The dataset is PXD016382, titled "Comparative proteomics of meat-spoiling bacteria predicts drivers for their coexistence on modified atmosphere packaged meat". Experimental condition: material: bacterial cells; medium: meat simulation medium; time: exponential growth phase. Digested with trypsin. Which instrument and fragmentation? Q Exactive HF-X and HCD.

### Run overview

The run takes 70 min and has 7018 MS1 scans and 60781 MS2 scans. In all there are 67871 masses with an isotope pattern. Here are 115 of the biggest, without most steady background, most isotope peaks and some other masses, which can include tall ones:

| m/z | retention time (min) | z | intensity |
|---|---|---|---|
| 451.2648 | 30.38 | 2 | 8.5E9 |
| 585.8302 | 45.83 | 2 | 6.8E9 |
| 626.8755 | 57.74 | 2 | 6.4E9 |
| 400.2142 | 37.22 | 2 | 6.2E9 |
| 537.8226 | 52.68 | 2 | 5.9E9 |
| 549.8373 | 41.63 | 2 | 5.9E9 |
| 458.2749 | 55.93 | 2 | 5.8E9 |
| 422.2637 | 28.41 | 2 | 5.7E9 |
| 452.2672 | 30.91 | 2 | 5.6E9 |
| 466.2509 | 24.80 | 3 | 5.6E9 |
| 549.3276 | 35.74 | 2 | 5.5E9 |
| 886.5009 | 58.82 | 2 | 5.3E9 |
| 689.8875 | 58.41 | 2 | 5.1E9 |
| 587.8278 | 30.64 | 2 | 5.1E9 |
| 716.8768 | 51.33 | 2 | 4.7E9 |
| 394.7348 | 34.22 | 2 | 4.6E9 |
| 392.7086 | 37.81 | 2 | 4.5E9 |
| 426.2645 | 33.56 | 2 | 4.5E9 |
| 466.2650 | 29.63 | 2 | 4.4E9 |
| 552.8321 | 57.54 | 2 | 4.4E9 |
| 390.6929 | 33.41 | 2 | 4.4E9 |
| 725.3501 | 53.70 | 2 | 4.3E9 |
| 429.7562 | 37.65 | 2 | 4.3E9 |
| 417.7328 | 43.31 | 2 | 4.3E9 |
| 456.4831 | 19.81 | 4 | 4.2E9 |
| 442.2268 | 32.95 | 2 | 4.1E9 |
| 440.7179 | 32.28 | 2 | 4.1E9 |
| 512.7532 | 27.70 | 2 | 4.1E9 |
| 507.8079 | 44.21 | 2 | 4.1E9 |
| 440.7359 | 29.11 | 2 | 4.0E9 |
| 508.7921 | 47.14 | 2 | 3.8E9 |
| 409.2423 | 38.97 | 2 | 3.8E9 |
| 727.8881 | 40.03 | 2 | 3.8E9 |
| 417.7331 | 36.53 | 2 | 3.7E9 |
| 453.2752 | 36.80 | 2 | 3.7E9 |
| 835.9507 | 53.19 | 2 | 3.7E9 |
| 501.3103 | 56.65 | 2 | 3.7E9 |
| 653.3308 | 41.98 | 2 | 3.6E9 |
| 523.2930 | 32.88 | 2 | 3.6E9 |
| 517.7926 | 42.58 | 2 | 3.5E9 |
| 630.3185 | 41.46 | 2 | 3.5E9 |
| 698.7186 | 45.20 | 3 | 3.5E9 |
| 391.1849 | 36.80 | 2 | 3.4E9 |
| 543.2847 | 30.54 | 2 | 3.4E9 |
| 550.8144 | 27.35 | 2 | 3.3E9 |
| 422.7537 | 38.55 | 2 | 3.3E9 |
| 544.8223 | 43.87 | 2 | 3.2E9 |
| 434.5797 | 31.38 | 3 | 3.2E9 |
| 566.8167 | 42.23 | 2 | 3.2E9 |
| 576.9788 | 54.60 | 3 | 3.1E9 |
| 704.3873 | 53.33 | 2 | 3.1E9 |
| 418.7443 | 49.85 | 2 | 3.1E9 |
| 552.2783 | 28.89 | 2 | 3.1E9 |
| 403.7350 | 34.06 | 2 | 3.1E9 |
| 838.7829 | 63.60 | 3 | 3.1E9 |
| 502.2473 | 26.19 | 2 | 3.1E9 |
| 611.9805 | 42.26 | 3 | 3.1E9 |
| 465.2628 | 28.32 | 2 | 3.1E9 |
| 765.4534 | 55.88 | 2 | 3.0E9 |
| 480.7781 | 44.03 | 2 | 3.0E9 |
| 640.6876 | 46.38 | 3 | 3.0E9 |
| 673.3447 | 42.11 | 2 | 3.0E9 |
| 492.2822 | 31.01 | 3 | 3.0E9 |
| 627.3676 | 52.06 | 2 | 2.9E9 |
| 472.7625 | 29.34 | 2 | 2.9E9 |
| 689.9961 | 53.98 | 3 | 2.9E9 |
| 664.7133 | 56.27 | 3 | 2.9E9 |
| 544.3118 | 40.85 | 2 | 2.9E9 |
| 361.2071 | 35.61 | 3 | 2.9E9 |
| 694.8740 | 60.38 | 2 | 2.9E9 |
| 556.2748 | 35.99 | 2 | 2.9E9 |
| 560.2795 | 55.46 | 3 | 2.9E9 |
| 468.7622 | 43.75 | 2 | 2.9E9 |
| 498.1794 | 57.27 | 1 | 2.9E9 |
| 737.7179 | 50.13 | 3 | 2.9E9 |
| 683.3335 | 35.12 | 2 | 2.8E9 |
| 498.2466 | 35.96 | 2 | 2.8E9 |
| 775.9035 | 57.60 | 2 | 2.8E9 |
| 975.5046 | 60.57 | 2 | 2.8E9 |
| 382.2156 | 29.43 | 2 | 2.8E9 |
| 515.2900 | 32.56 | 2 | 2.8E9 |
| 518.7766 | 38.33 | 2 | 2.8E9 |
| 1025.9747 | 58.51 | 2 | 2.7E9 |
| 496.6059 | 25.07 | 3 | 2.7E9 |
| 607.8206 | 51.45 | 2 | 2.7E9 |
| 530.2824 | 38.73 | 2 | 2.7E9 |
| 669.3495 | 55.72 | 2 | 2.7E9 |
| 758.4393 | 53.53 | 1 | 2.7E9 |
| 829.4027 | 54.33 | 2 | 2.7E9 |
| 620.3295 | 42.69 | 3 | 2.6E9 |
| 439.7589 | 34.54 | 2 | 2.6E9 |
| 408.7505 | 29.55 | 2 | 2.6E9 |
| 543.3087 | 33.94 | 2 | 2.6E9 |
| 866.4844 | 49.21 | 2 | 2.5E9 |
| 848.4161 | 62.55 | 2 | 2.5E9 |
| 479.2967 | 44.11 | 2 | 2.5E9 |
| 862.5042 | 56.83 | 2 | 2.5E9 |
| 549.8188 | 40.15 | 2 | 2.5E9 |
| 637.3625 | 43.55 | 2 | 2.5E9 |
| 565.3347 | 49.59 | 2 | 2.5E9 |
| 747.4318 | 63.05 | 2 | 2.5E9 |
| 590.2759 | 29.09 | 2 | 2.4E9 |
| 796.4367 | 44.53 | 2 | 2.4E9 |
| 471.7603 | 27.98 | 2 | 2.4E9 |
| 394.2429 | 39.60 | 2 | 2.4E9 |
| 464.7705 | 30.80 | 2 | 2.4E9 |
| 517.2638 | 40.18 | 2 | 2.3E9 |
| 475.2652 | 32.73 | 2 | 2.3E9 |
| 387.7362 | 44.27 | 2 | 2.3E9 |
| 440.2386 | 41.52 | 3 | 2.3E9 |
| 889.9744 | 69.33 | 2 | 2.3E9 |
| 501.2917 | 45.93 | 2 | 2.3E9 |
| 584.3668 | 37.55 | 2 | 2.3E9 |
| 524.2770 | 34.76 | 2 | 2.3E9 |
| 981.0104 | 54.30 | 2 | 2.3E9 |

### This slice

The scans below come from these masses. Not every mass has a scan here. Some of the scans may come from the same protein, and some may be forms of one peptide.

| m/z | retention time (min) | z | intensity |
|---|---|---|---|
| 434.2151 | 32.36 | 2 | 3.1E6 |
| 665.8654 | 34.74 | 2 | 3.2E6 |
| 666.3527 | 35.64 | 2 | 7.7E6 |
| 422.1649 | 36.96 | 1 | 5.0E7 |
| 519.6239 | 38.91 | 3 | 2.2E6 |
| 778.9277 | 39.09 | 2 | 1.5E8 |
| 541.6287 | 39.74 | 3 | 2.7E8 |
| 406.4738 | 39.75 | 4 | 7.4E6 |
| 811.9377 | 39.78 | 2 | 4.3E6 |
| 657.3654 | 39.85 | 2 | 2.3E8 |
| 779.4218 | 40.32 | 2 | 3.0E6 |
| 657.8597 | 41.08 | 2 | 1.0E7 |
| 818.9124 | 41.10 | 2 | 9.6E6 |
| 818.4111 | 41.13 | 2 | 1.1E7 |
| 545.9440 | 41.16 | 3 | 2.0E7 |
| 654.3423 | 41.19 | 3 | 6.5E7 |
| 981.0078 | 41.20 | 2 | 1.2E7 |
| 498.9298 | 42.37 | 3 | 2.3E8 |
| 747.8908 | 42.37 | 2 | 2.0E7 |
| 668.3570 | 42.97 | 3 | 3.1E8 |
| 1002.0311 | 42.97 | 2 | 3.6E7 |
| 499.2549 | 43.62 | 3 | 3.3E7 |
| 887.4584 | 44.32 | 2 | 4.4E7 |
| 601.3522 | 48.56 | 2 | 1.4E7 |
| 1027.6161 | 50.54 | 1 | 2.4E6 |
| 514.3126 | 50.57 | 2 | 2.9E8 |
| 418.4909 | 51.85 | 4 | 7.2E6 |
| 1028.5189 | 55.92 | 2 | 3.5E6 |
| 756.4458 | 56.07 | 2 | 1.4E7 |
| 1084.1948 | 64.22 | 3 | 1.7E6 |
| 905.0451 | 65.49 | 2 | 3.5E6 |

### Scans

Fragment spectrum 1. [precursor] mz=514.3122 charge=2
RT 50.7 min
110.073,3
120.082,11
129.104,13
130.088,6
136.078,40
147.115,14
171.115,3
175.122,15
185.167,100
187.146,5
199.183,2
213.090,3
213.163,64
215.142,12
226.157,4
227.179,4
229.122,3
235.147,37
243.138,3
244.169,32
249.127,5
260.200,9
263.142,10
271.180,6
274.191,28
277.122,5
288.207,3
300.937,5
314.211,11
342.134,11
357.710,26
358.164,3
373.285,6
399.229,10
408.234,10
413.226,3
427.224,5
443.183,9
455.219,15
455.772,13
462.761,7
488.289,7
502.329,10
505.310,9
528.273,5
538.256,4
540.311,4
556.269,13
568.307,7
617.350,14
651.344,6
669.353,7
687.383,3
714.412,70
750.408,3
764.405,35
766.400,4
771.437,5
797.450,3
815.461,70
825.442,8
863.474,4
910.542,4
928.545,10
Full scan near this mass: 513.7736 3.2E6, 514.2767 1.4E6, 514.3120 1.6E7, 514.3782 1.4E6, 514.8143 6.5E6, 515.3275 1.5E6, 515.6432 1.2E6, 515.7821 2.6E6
Identified fragments:
mz,ion
129.104,y1-H2O
130.088,y1-NH3
147.115,y1
185.167,a2
187.146,internal-LT-CO
199.183,internal-IL-CO
213.090,internal-PD
213.163,b2
215.142,internal-LT
227.179,internal-IL
243.138,internal-EI
260.200,y2
314.211,b3
342.134,internal-PDE
357.710,y6^2
358.164,internal-DEI
373.285,y3
399.229,y7-H2O^2
408.234,y7^2
427.224,internal-LTPD
443.183,internal-TPDE
455.219,internal-PDEI
455.772,y8-H2O^2
502.329,y4
505.310,p-H2O^2
568.307,internal-PDEIL
714.412,y6
750.408,b7-H2O
797.450,y7-H2O
815.461,y7
910.542,y8-H2O
928.545,y8
Sequences that fit:
1. VLTPDEILK (prob. 99%)

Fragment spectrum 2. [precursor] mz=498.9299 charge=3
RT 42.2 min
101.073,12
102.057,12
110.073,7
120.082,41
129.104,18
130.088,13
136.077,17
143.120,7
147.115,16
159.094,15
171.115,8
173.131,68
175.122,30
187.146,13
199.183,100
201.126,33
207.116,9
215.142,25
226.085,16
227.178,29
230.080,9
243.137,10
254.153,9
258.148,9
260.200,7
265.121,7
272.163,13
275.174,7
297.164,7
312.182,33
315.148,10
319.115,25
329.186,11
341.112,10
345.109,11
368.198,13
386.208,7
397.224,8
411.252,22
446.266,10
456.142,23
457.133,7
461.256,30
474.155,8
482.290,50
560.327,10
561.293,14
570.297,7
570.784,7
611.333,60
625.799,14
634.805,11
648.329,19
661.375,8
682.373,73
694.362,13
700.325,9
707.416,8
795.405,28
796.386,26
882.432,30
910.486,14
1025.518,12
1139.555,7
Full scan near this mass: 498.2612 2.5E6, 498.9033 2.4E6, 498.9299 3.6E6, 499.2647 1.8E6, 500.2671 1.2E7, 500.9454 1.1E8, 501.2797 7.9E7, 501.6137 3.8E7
Identified fragments:
mz,ion
102.057,imm(E)
110.073,imm(H)
143.120,internal-AV-CO
171.115,internal-AV
175.122,y1
199.183,a2
215.142,internal-LE-CO
227.178,b2
230.080,internal-ND
243.137,internal-LE
297.164,y5-H2O^2
312.182,y2
345.109,internal-NDD
411.252,y3
474.155,internal-ENDD
482.290,y4
611.333,y5
625.799,y11-H2O^2
634.805,y11^2
682.373,y6
700.325,b6
795.405,b7-H2O
796.386,b7-NH3
910.486,y8
1025.518,y9
1139.555,y10
Sequences that fit:
1. LLENDDLAEAVHR (prob. 99%)

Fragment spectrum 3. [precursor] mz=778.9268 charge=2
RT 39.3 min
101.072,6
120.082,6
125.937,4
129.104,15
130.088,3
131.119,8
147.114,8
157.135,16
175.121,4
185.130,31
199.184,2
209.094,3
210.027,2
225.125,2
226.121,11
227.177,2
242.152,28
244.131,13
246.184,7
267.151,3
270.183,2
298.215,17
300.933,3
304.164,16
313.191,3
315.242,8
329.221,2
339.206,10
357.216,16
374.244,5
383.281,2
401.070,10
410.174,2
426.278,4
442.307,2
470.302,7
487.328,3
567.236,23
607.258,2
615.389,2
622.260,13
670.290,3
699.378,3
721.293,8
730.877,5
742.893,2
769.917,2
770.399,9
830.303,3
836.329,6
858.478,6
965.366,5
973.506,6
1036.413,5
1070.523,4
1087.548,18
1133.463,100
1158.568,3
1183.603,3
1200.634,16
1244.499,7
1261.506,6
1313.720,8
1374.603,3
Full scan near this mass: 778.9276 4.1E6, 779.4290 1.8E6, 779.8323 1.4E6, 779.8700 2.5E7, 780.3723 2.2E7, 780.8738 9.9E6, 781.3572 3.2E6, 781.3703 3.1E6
Identified fragments:
mz,ion
101.072,imm(Q)
129.104,y1-H2O
130.088,y1-NH3
147.114,y1
226.121,b2-H2O
244.131,b2
246.184,y2
329.221,a3
339.206,b3-H2O
357.216,b3
374.244,y3
442.307,a4
470.302,b4
487.328,y4
615.389,y5
699.378,b6
769.917,p-H2O^2
858.478,y7
973.506,y8
1070.523,b9
1087.548,y9
1183.603,b10
1200.634,y10
1313.720,y11
Sequences that fit:
1. DKLLNDNEQLQVK (prob. 99%)

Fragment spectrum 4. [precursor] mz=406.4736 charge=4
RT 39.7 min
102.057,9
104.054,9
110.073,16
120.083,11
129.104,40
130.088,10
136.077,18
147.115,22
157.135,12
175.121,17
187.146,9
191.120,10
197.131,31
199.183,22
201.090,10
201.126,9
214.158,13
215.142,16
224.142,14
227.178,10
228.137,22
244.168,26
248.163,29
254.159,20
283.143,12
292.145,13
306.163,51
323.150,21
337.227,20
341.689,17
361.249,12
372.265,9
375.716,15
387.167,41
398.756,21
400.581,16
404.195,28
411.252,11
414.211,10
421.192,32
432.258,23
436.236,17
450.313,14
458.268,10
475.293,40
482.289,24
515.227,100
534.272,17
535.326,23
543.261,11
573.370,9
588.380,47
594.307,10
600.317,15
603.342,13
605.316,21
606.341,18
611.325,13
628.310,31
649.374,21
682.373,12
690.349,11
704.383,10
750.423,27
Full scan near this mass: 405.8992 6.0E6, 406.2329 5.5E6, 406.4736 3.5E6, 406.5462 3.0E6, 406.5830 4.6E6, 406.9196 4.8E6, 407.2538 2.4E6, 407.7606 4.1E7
Relative to scan 2, the neutral mass is about 128.10 Da heavier. Recurring here: scan 2's y1, y3, y4 and y6.
Identified fragments:
mz,ion
102.057,imm(E)
110.073,imm(H)
175.121,y1
341.689,y6^2
411.252,y3
482.289,y4
594.307,y5-NH3
682.373,y6
Sequences that fit:
1. KLLENDDLAEAVHR (prob. 90%)
Probably co-isolated: RDDQIINLTK/3 at m/z 405.90, with y1 147.115, y2 248.163, y3 361.249, b3 387.167, y4 475.293, b4 515.227, y5 588.380, b5 628.310

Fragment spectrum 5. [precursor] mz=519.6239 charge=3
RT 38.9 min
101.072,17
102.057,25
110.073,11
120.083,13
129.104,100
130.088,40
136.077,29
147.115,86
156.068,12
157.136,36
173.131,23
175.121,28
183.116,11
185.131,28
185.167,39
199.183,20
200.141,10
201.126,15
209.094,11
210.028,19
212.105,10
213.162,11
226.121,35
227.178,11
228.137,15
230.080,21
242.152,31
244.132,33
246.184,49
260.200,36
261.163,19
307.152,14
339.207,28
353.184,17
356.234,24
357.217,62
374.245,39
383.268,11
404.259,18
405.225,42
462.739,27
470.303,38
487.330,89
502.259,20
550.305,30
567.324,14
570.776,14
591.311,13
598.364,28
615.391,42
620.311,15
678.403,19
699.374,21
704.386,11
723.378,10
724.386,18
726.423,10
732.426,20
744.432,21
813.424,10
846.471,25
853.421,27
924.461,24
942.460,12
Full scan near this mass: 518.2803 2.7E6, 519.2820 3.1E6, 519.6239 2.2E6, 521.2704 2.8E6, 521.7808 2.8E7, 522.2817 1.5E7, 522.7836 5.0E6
Same neutral mass as scan 3, at another charge and at about the same time. The peaks in common include scan 3's b3, b4, b6, y1, y2, y3, y4 and y5.
Identified fragments:
mz,ion
101.072,imm(Q)
102.057,imm(E)
129.104,y1-H2O
130.088,y1-NH3
147.115,y1
226.121,b2-H2O
244.132,b2
246.184,y2
339.207,b3-H2O
356.234,y3-H2O
357.217,b3
374.245,y3
470.303,b4
487.330,y4
567.324,b5-NH3
598.364,y5-NH3
615.391,y5
699.374,b6
726.423,y6-H2O
744.432,y6
813.424,b7
924.461,b8-H2O
942.460,b8
Sequences that fit:
1. DKLLNDNEQLQVK (prob. 90%)

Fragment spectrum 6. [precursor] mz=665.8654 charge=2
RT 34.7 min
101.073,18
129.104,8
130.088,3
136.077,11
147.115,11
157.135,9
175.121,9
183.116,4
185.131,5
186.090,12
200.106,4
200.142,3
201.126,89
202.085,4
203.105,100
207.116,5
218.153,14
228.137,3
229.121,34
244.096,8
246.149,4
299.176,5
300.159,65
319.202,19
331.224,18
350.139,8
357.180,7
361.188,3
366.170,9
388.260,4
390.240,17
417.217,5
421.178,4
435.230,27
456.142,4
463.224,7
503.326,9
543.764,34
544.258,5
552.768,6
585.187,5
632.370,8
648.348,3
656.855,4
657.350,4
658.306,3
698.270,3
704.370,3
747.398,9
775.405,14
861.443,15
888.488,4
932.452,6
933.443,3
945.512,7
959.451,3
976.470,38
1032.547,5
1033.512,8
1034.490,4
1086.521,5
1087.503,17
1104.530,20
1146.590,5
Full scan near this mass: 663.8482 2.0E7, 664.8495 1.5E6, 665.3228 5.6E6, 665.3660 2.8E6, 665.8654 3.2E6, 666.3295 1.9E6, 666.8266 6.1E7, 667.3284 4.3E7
Identified fragments:
mz,ion
101.073,imm(Q)
129.104,y1-H2O
130.088,y1-NH3
147.115,y1
157.135,a2
185.131,b2
200.142,y2-H2O
201.126,y2-NH3
218.153,y2
299.176,b3
656.855,p-H2O^2
657.350,p-NH3^2
775.405,y7
888.488,y8
945.512,y9
1032.547,y10
1146.590,y11
Sequences that fit:
1. ALNSGISDQVQAK (prob. 90%)
Probably co-isolated: DIQDNDELATAK/2 at m/z 666.83, with b2 229.121, y3 319.202, b3 357.180, y4 390.240, y5 503.326, y6 632.370, y7 747.398, y8 861.443, y9 976.470, y10 1104.530

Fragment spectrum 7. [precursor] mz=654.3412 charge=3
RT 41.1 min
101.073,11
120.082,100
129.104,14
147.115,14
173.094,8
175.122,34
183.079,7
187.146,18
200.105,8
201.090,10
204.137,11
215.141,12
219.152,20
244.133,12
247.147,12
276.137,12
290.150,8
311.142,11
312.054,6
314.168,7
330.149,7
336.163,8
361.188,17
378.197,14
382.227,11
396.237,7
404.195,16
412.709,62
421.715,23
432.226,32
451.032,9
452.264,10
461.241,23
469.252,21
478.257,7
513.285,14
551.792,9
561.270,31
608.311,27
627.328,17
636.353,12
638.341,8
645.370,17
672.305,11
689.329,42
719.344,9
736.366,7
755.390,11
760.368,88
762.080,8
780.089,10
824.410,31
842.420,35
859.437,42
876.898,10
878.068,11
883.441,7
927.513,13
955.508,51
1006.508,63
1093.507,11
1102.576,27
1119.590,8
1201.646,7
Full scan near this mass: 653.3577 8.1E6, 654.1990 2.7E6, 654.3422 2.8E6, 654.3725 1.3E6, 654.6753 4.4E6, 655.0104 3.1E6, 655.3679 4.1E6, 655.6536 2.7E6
Identified fragments:
mz,ion
101.073,imm(Q)
120.082,imm(F)
173.094,internal-EA-CO
175.122,y1
183.079,internal-EA-H2O
200.105,internal-AQ
201.090,internal-EA
219.152,internal-FV-CO
247.147,internal-FV
290.150,y2
314.168,b5^2
336.163,y6-H2O^2
361.188,y3
378.197,b6^2
412.709,b7-H2O^2
421.715,b7^2
432.226,y4
469.252,b8-H2O^2
478.257,b8^2
513.285,b4
551.792,b9^2
561.270,y5
627.328,b5
672.305,y6-NH3
689.329,y6
755.390,b6
760.368,y7
824.410,b7-H2O
842.420,b7
859.437,y8
927.513,a8
955.508,b8
1006.508,y9
1102.576,b9
1119.590,y10
1201.646,b10
Sequences that fit:
1. REQVNQSIFVAQEAADR (prob. 99%)

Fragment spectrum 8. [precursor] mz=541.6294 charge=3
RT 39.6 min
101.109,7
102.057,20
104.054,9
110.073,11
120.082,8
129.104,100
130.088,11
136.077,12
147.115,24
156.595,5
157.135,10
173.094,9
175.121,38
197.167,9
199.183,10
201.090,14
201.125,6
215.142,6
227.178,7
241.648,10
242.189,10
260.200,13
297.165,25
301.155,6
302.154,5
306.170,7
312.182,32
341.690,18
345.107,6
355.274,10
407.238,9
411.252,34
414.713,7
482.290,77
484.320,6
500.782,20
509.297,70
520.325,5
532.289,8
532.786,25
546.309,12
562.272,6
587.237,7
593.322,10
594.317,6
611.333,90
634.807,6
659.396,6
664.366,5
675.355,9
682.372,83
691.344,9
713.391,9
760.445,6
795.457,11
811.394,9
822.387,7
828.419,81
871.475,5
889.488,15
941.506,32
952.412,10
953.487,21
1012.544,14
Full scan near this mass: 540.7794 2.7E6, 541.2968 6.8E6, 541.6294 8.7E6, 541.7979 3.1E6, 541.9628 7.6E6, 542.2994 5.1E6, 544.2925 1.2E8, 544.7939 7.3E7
Same neutral mass as scan 4, at another charge and at about the same time. Shared peaks include that scan's y1, y3, y4, y6 and y6^2.
Identified fragments:
mz,ion
101.109,a1
102.057,imm(E)
110.073,imm(H)
156.595,y2^2
173.094,internal-AE-CO
175.121,y1
199.183,internal-LL-CO
201.090,internal-AE
227.178,internal-LL
241.648,y4^2
242.189,b2
297.165,y5-H2O^2
306.170,y5^2
312.182,y2
341.690,y6^2
345.107,internal-NDD
355.274,b3
411.252,y3
414.713,b7^2
482.290,y4
484.320,b4
593.322,y5-H2O
611.333,y5
634.807,y11^2
664.366,y6-H2O
682.372,y6
691.344,y12^2
713.391,b6
795.457,y7
811.394,b7-NH3
828.419,b7
941.506,b8
1012.544,b9
Sequences that fit:
1. KLLENDDLAEAVHR (prob. 99%)
Probably co-isolated: KGDNFIM[Oxidation]LK/2 at m/z 541.30, with y1 147.115, y2 260.200, b3 301.155, y3 407.238, y4 520.325, b5 562.272, b6 675.355, b7 822.387, y8 953.487

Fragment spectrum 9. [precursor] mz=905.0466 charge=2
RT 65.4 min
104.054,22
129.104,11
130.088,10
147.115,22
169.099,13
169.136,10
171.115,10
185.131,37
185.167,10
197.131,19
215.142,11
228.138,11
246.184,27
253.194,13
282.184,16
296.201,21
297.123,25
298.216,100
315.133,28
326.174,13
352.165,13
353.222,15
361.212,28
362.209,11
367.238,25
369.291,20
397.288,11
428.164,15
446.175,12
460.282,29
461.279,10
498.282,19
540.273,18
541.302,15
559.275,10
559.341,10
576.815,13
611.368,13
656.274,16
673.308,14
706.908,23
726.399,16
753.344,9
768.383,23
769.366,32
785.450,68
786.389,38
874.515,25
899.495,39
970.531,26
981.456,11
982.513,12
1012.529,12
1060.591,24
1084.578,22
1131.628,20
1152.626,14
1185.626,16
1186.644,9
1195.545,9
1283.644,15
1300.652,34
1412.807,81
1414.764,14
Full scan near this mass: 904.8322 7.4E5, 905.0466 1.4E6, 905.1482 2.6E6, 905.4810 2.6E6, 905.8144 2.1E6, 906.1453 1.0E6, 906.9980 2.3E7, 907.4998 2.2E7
Identified fragments:
mz,ion
129.104,y1-H2O
130.088,y1-NH3
147.115,y1
185.131,b2
282.184,internal-PAL
298.216,b3
353.222,internal-PALA
362.209,y3
369.291,a4
397.288,b4
461.279,y4
706.908,y14^2
874.515,y9
1060.591,y10
1131.628,y11
1412.807,y14
Sequences that fit:
1. LALVPALAWGSVGLVNTK (prob. 99%)

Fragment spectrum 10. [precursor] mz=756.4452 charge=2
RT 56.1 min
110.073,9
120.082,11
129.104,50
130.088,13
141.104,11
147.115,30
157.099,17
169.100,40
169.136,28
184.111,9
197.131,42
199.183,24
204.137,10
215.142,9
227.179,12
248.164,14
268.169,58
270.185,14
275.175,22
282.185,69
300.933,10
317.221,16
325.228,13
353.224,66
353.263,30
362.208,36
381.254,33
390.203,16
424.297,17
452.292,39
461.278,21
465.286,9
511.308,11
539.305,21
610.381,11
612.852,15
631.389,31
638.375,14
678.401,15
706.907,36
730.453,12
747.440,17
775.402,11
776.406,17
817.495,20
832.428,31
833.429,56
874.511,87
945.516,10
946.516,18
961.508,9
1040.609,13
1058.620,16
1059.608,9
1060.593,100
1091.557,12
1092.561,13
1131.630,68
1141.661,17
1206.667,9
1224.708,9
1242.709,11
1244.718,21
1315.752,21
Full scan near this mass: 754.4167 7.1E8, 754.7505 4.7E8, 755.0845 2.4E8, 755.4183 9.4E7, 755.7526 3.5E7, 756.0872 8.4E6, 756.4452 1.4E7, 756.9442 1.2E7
Compared with scan 9, this peptide measures about 297.20 Da lighter. Recurring here: scan 9's y1, y3, y4, y9, y10, y11 and y14^2.
Identified fragments:
mz,ion
129.104,y1-H2O
130.088,y1-NH3
141.104,internal-PA-CO
147.115,y1
157.099,internal-VG
169.100,internal-PA
169.136,a2
197.131,b2
248.164,y2
268.169,b3
270.185,internal-VGL
282.185,internal-PAL
353.224,internal-PALA
362.208,y3
381.254,b4
424.297,a5
452.292,b5
461.278,y4
539.305,internal-PALAW
610.381,a6
631.389,y6
638.375,b6
706.907,y14^2
730.453,y7
747.440,p-H2O^2
817.495,y8
874.511,y9
1060.593,y10
1131.630,y11
1244.718,y12
1315.752,y13
Sequences that fit:
1. VPALAWGSVGLVNTK (prob. 99%)

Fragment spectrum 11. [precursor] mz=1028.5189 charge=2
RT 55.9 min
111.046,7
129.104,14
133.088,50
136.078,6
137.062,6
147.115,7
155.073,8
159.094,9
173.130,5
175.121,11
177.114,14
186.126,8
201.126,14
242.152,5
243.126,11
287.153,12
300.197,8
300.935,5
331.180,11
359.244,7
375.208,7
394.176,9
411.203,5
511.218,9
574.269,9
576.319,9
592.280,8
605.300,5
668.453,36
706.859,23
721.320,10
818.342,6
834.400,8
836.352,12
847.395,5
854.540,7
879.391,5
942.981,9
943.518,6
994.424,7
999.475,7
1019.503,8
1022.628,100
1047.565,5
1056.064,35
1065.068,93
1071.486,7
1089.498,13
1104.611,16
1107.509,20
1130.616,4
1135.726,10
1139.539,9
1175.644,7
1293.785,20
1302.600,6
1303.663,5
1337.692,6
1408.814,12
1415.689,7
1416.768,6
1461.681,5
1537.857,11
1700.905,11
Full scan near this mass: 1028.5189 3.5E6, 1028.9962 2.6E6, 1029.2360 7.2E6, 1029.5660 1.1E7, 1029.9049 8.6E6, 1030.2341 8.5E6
Identified fragments: no assignments
Sequences that fit: none found

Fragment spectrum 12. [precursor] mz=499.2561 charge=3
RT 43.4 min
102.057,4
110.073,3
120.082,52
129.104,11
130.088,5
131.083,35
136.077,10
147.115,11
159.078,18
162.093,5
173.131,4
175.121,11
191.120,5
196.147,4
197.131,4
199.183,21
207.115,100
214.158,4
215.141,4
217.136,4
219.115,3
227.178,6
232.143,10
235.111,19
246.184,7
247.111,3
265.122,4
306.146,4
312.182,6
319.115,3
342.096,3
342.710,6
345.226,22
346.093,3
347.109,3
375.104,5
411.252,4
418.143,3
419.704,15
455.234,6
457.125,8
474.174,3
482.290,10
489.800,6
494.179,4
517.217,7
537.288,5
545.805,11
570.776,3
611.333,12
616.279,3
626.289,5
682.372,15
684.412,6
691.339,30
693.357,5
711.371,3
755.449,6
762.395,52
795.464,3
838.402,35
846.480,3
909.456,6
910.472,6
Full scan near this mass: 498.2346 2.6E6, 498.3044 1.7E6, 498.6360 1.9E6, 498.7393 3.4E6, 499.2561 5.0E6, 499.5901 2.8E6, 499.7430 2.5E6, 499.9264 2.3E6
Against scan 2, the neutral mass is about 0.98 Da heavier. Recurring here: scan 2's b2, y1, y2, y3, y4, y5 and y6.
Identified fragments:
mz,ion
102.057,imm(E)
110.073,imm(H)
175.121,y1
199.183,a2
227.178,b2
312.182,y2
411.252,y3
482.290,y4
570.776,y10^2
611.333,y5
626.289,y11-H2O^2
682.372,y6
795.464,y7
Sequences that fit:
1. LLEN[Deamidated]DDLAEAVHR (prob. 85%)
2. anything else (prob. 15%)

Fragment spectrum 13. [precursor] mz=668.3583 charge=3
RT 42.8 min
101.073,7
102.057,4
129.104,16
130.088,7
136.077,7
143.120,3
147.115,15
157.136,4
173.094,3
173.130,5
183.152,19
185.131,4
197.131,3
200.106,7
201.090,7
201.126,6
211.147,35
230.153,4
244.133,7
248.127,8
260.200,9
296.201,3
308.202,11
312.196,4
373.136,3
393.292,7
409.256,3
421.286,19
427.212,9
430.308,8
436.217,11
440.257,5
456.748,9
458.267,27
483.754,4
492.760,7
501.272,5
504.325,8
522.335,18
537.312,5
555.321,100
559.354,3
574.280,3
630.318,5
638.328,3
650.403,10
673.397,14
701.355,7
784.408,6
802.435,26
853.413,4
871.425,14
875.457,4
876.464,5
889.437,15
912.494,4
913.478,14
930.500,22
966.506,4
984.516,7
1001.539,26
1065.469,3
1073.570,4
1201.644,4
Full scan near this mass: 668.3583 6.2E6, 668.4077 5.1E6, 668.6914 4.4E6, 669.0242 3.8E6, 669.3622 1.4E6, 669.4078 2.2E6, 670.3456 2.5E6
Identified fragments:
mz,ion
101.073,imm(Q)
102.057,imm(E)
129.104,y1-H2O
130.088,y1-NH3
147.115,y1
230.153,b2
260.200,y2
430.308,y4
436.217,b9-H2O^2
456.748,y8-H2O^2
492.760,b10-H2O^2
501.272,b5
559.354,y5
630.318,b6
673.397,y6
701.355,b7
802.435,y7
871.425,b9-H2O
889.437,b9
912.494,y8-H2O
913.478,y8-NH3
930.500,y8
984.516,b10-H2O
1001.539,y9
1073.570,b11
Sequences that fit:
1. TKAEAEATSLAQENEGLIK (prob. 99%)

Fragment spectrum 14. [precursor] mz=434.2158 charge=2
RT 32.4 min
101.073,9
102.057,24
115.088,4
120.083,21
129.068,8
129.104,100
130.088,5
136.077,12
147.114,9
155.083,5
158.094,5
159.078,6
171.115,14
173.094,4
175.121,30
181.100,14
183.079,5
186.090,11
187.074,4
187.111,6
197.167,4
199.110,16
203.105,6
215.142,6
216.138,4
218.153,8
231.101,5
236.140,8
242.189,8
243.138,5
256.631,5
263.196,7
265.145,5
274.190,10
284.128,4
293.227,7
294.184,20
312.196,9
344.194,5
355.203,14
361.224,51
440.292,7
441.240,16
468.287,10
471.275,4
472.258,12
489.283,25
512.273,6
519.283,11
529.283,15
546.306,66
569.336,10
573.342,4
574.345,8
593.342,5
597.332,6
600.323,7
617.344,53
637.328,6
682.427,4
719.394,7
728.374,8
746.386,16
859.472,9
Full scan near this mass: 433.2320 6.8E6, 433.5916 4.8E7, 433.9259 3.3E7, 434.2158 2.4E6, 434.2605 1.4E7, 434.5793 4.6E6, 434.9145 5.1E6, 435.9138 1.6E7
Identified fragments: no assignments
Sequences that fit: no reliable match

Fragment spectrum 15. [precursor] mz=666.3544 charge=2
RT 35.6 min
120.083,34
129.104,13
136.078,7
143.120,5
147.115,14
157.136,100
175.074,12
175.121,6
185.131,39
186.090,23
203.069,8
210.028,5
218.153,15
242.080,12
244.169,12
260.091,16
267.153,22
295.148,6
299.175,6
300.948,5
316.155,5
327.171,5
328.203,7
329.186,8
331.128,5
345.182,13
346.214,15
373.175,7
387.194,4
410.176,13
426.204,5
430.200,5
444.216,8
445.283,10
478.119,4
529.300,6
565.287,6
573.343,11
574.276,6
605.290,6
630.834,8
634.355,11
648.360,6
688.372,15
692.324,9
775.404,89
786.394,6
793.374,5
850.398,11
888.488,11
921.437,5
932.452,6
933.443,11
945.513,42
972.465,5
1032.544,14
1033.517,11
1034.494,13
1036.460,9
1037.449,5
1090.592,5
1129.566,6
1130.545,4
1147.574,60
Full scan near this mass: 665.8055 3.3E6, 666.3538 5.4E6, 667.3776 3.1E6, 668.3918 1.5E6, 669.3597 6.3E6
Against scan 6, the neutral mass is about 0.98 Da heavier. The peaks in common include that scan's b2, y1, y2, y7, y8, y9 and y10. Moved by the same mass: scan 6's y11 to 1147.574.
Identified fragments:
mz,ion
129.104,y1-H2O
147.115,y1
157.136,a2
175.074,internal-N[Deamidated]S-CO
185.131,b2
203.069,internal-N[Deamidated]S
218.153,y2
242.080,internal-N[Deamidated]SG-H2O
260.091,internal-N[Deamidated]SG
299.175,internal-VQA
316.155,internal-LN[Deamidated]S
328.203,y3-H2O
329.186,y3-NH3
331.128,internal-SDQ
345.182,internal-SGIS
346.214,y3
373.175,internal-LN[Deamidated]SG
387.194,b4
426.204,b5-H2O
430.200,internal-SDQV
444.216,b5
445.283,y4
565.287,y11-H2O^2
573.343,y5
630.834,y12^2
688.372,y6
775.404,y7
888.488,y8
945.513,y9
1032.544,y10
1129.566,y11-H2O
1130.545,y11-NH3
1147.574,y11
Sequences that fit:
1. ALN[Deamidated]SGISDQVQAK (prob. 95%)

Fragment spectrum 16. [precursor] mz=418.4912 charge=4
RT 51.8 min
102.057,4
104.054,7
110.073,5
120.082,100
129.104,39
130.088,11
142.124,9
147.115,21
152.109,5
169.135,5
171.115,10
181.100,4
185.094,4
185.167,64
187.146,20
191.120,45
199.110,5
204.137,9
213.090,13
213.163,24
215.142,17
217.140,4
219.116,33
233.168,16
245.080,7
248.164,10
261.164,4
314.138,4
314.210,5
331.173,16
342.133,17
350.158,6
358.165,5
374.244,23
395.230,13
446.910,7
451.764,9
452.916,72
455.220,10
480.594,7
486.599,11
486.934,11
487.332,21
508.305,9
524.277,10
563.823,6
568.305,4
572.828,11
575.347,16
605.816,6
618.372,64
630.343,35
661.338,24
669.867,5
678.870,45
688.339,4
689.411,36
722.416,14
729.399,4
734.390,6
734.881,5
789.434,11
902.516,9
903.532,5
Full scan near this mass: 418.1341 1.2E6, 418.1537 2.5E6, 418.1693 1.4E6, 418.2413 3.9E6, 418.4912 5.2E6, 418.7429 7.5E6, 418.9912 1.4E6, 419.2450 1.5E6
Identified fragments:
mz,ion
102.057,imm(E)
110.073,imm(H)
120.082,imm(F)
129.104,y1-H2O
130.088,y1-NH3
147.115,y1
171.115,internal-TP-CO
181.100,internal-TP-H2O
185.094,internal-PD-CO
185.167,a2
187.146,internal-LT-CO
199.110,internal-TP
213.090,internal-PD
213.163,b2
215.142,internal-LT
245.080,internal-DE
248.164,y2
314.138,internal-TPD
314.210,b3
331.173,y5^2
342.133,internal-PDE
358.165,internal-DEI
395.230,y3
451.764,y7^2
452.916,y11^3
455.220,internal-PDEI
486.599,y12^3
486.934,y12^3 iso1
508.305,y8^2
524.277,y4
563.823,y9-H2O^2
568.305,internal-PDEIL
572.828,y9^2
630.343,y10^2
661.338,y5
669.867,y11-H2O^2
678.870,y11^2
729.399,y12^2
789.434,y6
902.516,y7
Sequences that fit:
1. VLTPDEILKHEFTK picked at isotope +1 (prob. 99%)

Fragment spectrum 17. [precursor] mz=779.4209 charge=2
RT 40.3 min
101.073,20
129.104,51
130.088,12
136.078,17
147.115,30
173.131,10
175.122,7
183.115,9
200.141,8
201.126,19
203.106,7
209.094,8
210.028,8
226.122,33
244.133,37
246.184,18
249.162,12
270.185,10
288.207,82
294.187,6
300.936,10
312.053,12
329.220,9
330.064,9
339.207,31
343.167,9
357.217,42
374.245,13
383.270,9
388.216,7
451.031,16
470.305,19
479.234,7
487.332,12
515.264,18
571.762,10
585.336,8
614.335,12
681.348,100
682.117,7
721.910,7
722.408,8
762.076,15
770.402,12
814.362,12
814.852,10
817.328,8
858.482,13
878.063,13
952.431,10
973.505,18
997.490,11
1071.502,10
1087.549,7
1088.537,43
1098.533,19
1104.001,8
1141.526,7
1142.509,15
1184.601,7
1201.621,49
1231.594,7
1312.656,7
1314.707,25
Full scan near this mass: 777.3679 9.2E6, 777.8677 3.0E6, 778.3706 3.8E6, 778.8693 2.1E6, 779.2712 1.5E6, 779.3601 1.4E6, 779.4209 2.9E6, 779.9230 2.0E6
Compared with scan 5, the neutral mass is about 0.98 Da heavier. Shared peaks include scan 5's b2, b3, b4, y1, y2, y3 and y4.
Identified fragments:
mz,ion
101.073,imm(Q)
129.104,y1-H2O
130.088,y1-NH3
147.115,y1
226.122,b2-H2O
244.133,b2
246.184,y2
329.220,a3
339.207,b3-H2O
357.217,b3
374.245,y3
470.305,b4
487.332,y4
585.336,b5
721.910,y12^2
722.408,y12^2 iso1
858.482,y7
973.505,y8
1071.502,b9
1088.537,y9
1184.601,b10
1201.621,y10
1312.656,b11
1314.707,y11
Sequences that fit:
1. DKLLN[Deamidated]DNEQLQVK (prob. 99%)

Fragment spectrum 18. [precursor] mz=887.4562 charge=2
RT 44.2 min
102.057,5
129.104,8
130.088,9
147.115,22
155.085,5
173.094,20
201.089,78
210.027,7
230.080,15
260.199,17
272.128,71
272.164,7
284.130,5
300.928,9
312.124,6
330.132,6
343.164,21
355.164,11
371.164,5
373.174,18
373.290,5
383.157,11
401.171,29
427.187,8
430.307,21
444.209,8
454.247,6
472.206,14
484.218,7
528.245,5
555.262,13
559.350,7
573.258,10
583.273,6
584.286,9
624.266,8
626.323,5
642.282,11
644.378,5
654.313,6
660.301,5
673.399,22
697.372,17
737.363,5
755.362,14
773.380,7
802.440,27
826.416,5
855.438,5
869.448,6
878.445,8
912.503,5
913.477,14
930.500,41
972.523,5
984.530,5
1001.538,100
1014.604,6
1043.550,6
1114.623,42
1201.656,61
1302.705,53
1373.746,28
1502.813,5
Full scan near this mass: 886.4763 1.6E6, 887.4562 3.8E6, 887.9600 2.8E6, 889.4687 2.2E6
Compared with scan 13, this peptide measures about 229.16 Da lighter. Recurring here: scan 13's y1, y2, y4, y5, y6, y7, y8 and y9. Shifted by that mass: scan 13's b6 to 401.171 (b4 here), b7 to 472.206 (b5 here).
Identified fragments:
mz,ion
102.057,imm(E)
129.104,y1-H2O
130.088,y1-NH3
147.115,y1
173.094,a2
201.089,b2
260.199,y2
272.128,b3
272.164,internal-SLA
312.124,internal-EAE-H2O
330.132,internal-EAE
373.174,a4
373.290,y3
383.157,b4-H2O
401.171,b4
430.307,y4
472.206,b5
559.350,y5
573.258,b6
642.282,b7-H2O
673.399,y6
755.362,b8-H2O
773.380,b8
802.440,y7
878.445,p-H2O^2
913.477,y8-NH3
930.500,y8
1001.538,y9
1114.623,y10
1201.656,y11
1302.705,y12
1373.746,y13
Sequences that fit:
1. AEAEATSLAQENEGLIK (prob. 99%)

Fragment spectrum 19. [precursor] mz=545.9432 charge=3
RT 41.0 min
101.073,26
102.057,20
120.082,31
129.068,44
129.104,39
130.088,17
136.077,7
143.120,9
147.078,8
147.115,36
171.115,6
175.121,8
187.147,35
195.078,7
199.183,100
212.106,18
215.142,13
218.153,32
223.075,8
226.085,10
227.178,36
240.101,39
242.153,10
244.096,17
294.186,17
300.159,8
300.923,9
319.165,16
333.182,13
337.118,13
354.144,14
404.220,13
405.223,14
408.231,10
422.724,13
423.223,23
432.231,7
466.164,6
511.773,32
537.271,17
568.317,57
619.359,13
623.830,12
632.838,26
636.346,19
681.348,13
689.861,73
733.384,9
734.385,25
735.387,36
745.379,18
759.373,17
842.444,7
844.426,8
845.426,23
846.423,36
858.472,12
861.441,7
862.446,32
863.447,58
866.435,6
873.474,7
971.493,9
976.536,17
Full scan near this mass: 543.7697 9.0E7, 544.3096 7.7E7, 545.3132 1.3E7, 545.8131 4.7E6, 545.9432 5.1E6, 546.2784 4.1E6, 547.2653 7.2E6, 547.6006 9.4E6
Identified fragments:
mz,ion
101.073,imm(Q)
102.057,a1
120.082,imm(F)
129.104,y1-H2O
130.088,y1-NH3
147.115,y1
240.101,b2-H2O
294.186,y2
354.144,b3-H2O
408.231,y3
511.773,y8^2
537.271,y4
568.317,y9^2
623.830,y10-H2O^2
632.838,y10^2
636.346,y5
681.348,y11-NH3^2
689.861,y11^2
745.379,y12-NH3^2
866.435,y7
Sequences that fit:
1. EQNELRTEVENFK (prob. 99%)

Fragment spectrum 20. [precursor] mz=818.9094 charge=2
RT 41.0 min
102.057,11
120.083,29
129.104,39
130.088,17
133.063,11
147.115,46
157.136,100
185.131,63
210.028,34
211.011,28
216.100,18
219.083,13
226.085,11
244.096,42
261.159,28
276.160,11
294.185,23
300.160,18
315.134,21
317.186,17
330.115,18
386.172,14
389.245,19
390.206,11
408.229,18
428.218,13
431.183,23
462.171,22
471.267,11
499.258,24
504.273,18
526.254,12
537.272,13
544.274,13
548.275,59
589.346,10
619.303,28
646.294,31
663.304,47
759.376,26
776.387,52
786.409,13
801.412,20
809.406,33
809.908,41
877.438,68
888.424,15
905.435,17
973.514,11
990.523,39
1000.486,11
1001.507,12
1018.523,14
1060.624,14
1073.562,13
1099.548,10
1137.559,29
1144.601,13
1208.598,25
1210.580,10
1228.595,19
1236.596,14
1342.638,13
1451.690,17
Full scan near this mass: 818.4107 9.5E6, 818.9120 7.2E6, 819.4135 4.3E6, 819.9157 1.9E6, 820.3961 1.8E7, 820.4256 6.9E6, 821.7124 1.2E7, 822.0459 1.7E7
Identified fragments:
mz,ion
102.057,a1
120.083,imm(F)
129.104,y1-H2O
130.088,y1-NH3
147.115,y1
294.185,y2
408.229,y3
537.272,y4
663.304,b11-NH3^2
809.406,p-H2O^2
809.908,p-NH3^2
1000.486,b8
1099.548,b9
1210.580,b10-H2O
1228.595,b10
1342.638,b11
Sequences that fit:
1. EQNELRTEVENFK picked at isotope +1 (prob. 65%)
2. anything else (prob. 35%)

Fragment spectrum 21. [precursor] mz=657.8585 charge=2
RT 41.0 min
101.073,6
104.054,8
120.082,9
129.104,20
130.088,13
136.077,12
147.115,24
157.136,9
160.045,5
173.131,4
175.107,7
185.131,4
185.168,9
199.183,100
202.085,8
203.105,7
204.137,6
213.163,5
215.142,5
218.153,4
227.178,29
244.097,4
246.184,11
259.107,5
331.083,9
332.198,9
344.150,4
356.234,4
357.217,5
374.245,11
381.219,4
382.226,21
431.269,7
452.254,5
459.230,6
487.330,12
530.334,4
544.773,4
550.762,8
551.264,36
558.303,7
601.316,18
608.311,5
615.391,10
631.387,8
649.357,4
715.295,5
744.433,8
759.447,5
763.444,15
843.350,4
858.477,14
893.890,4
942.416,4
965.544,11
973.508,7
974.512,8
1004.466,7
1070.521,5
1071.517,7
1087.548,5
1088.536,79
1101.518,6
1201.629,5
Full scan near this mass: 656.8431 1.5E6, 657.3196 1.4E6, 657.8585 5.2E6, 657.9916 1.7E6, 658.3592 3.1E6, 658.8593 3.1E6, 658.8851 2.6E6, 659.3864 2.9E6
Compared with scan 17, this peptide measures about 243.12 Da lighter. Shared peaks include scan 17's y1, y2, y3, y4, y7, y8, y9 and y10. Shifted by that mass: scan 17's b4 to 227.178 (b2 here).
Identified fragments:
mz,ion
101.073,imm(Q)
129.104,y1-H2O
130.088,y1-NH3
147.115,y1
199.183,a2
227.178,b2
244.097,internal-NE
246.184,y2
344.150,internal-LN[Deamidated]D
356.234,y3-H2O
357.217,y3-NH3
374.245,y3
487.330,y4
544.773,y9^2
601.316,y10^2
615.391,y5
744.433,y6
858.477,y7
973.508,y8
974.512,y8 iso1
1070.521,y9-H2O
1071.517,y9-NH3
1088.536,y9
1201.629,y10
Sequences that fit:
1. LLN[Deamidated]DNEQLQVK (prob. 99%)

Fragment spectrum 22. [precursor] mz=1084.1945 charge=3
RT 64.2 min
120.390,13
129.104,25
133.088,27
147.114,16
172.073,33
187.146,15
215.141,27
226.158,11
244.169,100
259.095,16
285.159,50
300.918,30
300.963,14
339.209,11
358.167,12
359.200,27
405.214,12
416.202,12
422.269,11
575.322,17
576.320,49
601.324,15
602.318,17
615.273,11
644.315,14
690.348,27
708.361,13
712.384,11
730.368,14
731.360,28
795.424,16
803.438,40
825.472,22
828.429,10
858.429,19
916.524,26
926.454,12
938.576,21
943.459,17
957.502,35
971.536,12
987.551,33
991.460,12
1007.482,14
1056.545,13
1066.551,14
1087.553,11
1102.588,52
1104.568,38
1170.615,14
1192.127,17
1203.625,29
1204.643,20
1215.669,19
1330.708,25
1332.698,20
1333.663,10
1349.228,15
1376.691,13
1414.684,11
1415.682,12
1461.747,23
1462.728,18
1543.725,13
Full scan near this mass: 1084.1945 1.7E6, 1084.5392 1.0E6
Identified fragments: no assignments
Sequences that fit: unassigned

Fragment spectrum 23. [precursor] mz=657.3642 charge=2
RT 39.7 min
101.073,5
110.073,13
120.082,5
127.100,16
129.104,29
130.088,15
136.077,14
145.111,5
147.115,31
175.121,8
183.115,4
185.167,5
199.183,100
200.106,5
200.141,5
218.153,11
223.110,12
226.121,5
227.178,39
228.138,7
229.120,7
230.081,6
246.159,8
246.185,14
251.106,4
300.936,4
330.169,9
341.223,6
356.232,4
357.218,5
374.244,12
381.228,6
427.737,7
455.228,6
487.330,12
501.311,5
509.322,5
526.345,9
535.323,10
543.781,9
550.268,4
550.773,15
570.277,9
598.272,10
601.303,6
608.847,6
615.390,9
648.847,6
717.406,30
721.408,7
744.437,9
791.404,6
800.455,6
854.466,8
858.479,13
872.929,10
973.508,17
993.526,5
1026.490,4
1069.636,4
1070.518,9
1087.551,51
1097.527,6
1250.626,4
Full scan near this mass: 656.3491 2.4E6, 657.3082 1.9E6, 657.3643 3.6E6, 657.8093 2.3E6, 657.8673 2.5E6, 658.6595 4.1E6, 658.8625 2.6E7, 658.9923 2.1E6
Against scan 21, this peptide measures about 0.99 Da lighter. The peaks in common include scan 21's y1, y2, y3, y4, y5, y6, y7 and y8. Shifted by that mass: scan 21's y9 to 1087.551.
Identified fragments:
mz,ion
101.073,imm(Q)
129.104,y1-H2O
130.088,y1-NH3
147.115,y1
199.183,a2
200.141,internal-LN-CO
227.178,b2
228.138,internal-LN
230.081,internal-ND
246.185,y2
341.223,b3
356.232,y3-H2O
357.218,y3-NH3
374.244,y3
487.330,y4
615.390,y5
648.847,p-NH3^2
744.437,y6
858.479,y7
973.508,y8
1070.518,y9-NH3
1087.551,y9
Sequences that fit:
1. LLNDNEQLQVK (prob. 99%)
Probably co-isolated: LDTMHPSMLAAK/2 at m/z 657.84, with y2 218.153, b2 229.120, b3 330.169, b5 598.272, y7 717.406, y8 854.466, b9 1026.490, b10 1097.527

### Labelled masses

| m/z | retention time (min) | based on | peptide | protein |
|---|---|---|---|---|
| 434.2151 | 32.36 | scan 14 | unknown | - |
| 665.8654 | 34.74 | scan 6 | ALNSGISDQVQAK | Glucose transporter (A0AB35FXM7) |
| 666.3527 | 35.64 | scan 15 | ALN[Deamidated]SGISDQVQAK | Glucose transporter (A0AB35FXM7) |
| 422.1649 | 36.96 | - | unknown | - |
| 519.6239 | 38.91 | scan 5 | DKLLNDNEQLQVK | a variant or close relative of Cell division initiation protein DivIVA (A0A9Q3XTJ8) |
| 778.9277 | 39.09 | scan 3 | DKLLNDNEQLQVK | a variant or close relative of Cell division initiation protein DivIVA (A0A9Q3XTJ8) |
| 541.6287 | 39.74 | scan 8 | KLLENDDLAEAVHR | Cell division initiation protein DivIVA (A0A9Q3XTJ8) |
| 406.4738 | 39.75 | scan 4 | KLLENDDLAEAVHR | Cell division initiation protein DivIVA (A0A9Q3XTJ8) |
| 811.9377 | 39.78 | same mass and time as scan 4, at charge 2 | KLLENDDLAEAVHR | Cell division initiation protein DivIVA (A0A9Q3XTJ8) |
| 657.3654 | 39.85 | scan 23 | LLNDNEQLQVK | a variant or close relative of Cell division initiation protein DivIVA (A0A9Q3XTJ8) |
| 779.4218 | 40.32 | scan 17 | DKLLN[Deamidated]DNEQLQVK | a variant or close relative of Cell division initiation protein DivIVA (A0A9Q3XTJ8) |
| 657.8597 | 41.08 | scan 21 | LLN[Deamidated]DNEQLQVK | a variant or close relative of Cell division initiation protein DivIVA (A0A9Q3XTJ8) |
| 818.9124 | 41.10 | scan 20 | EQNELRTEVENFK picked at isotope +1 (uncertain) | Cell division initiation protein DivIVA (A0A9Q3XTJ8), if the peptide is right |
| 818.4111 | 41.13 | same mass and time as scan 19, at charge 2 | EQNELRTEVENFK | Cell division initiation protein DivIVA (A0A9Q3XTJ8) |
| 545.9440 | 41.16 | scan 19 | EQNELRTEVENFK | Cell division initiation protein DivIVA (A0A9Q3XTJ8) |
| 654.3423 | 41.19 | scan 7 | REQVNQSIFVAQEAADR | Cell division initiation protein DivIVA (A0A9Q3XTJ8) |
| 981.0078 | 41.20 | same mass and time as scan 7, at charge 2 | REQVNQSIFVAQEAADR | Cell division initiation protein DivIVA (A0A9Q3XTJ8) |
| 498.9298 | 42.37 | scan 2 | LLENDDLAEAVHR | Cell division initiation protein DivIVA (A0A9Q3XTJ8) |
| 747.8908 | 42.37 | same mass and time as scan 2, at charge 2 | LLENDDLAEAVHR | Cell division initiation protein DivIVA (A0A9Q3XTJ8) |
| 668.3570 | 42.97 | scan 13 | TKAEAEATSLAQENEGLIK | Cell division initiation protein DivIVA (A0A9Q3XTJ8) |
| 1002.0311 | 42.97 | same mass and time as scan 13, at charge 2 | TKAEAEATSLAQENEGLIK | Cell division initiation protein DivIVA (A0A9Q3XTJ8) |
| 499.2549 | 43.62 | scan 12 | LLEN[Deamidated]DDLAEAVHR | Cell division initiation protein DivIVA (A0A9Q3XTJ8) |
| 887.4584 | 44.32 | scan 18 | AEAEATSLAQENEGLIK | Cell division initiation protein DivIVA (A0A9Q3XTJ8) |
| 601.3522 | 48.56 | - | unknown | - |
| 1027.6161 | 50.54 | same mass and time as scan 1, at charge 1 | VLTPDEILK | Cell division initiation protein DivIVA (A0A9Q3XTJ8) |
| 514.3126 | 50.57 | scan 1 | VLTPDEILK | Cell division initiation protein DivIVA (A0A9Q3XTJ8) |
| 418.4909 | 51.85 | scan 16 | VLTPDEILKHEFTK picked at isotope +1 | Cell division initiation protein DivIVA (A0A9Q3XTJ8) |
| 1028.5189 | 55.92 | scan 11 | unknown | - |
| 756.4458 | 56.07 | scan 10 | VPALAWGSVGLVNTK | Glucose transporter (A0AB35FXM7) |
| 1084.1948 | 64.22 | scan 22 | unknown | - |
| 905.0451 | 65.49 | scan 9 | LALVPALAWGSVGLVNTK | Glucose transporter (A0AB35FXM7) |

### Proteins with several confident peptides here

- Scans 1, 2, 3, 4, 5, 7, 8, 12, 13, 16, 17, 18, 19, 21 and 23: 10 peptides of Cell division initiation protein DivIVA (C122C_1886, A0A9Q3XTJ8) or of its close relatives. Scan 20 may belong here too.
- Scans 6, 9, 10 and 15: 3 peptides of Glucose transporter (KII88_02310, A0AB35FXM7). These scans cover residues 7-24 and 145-157 of its 320 residues.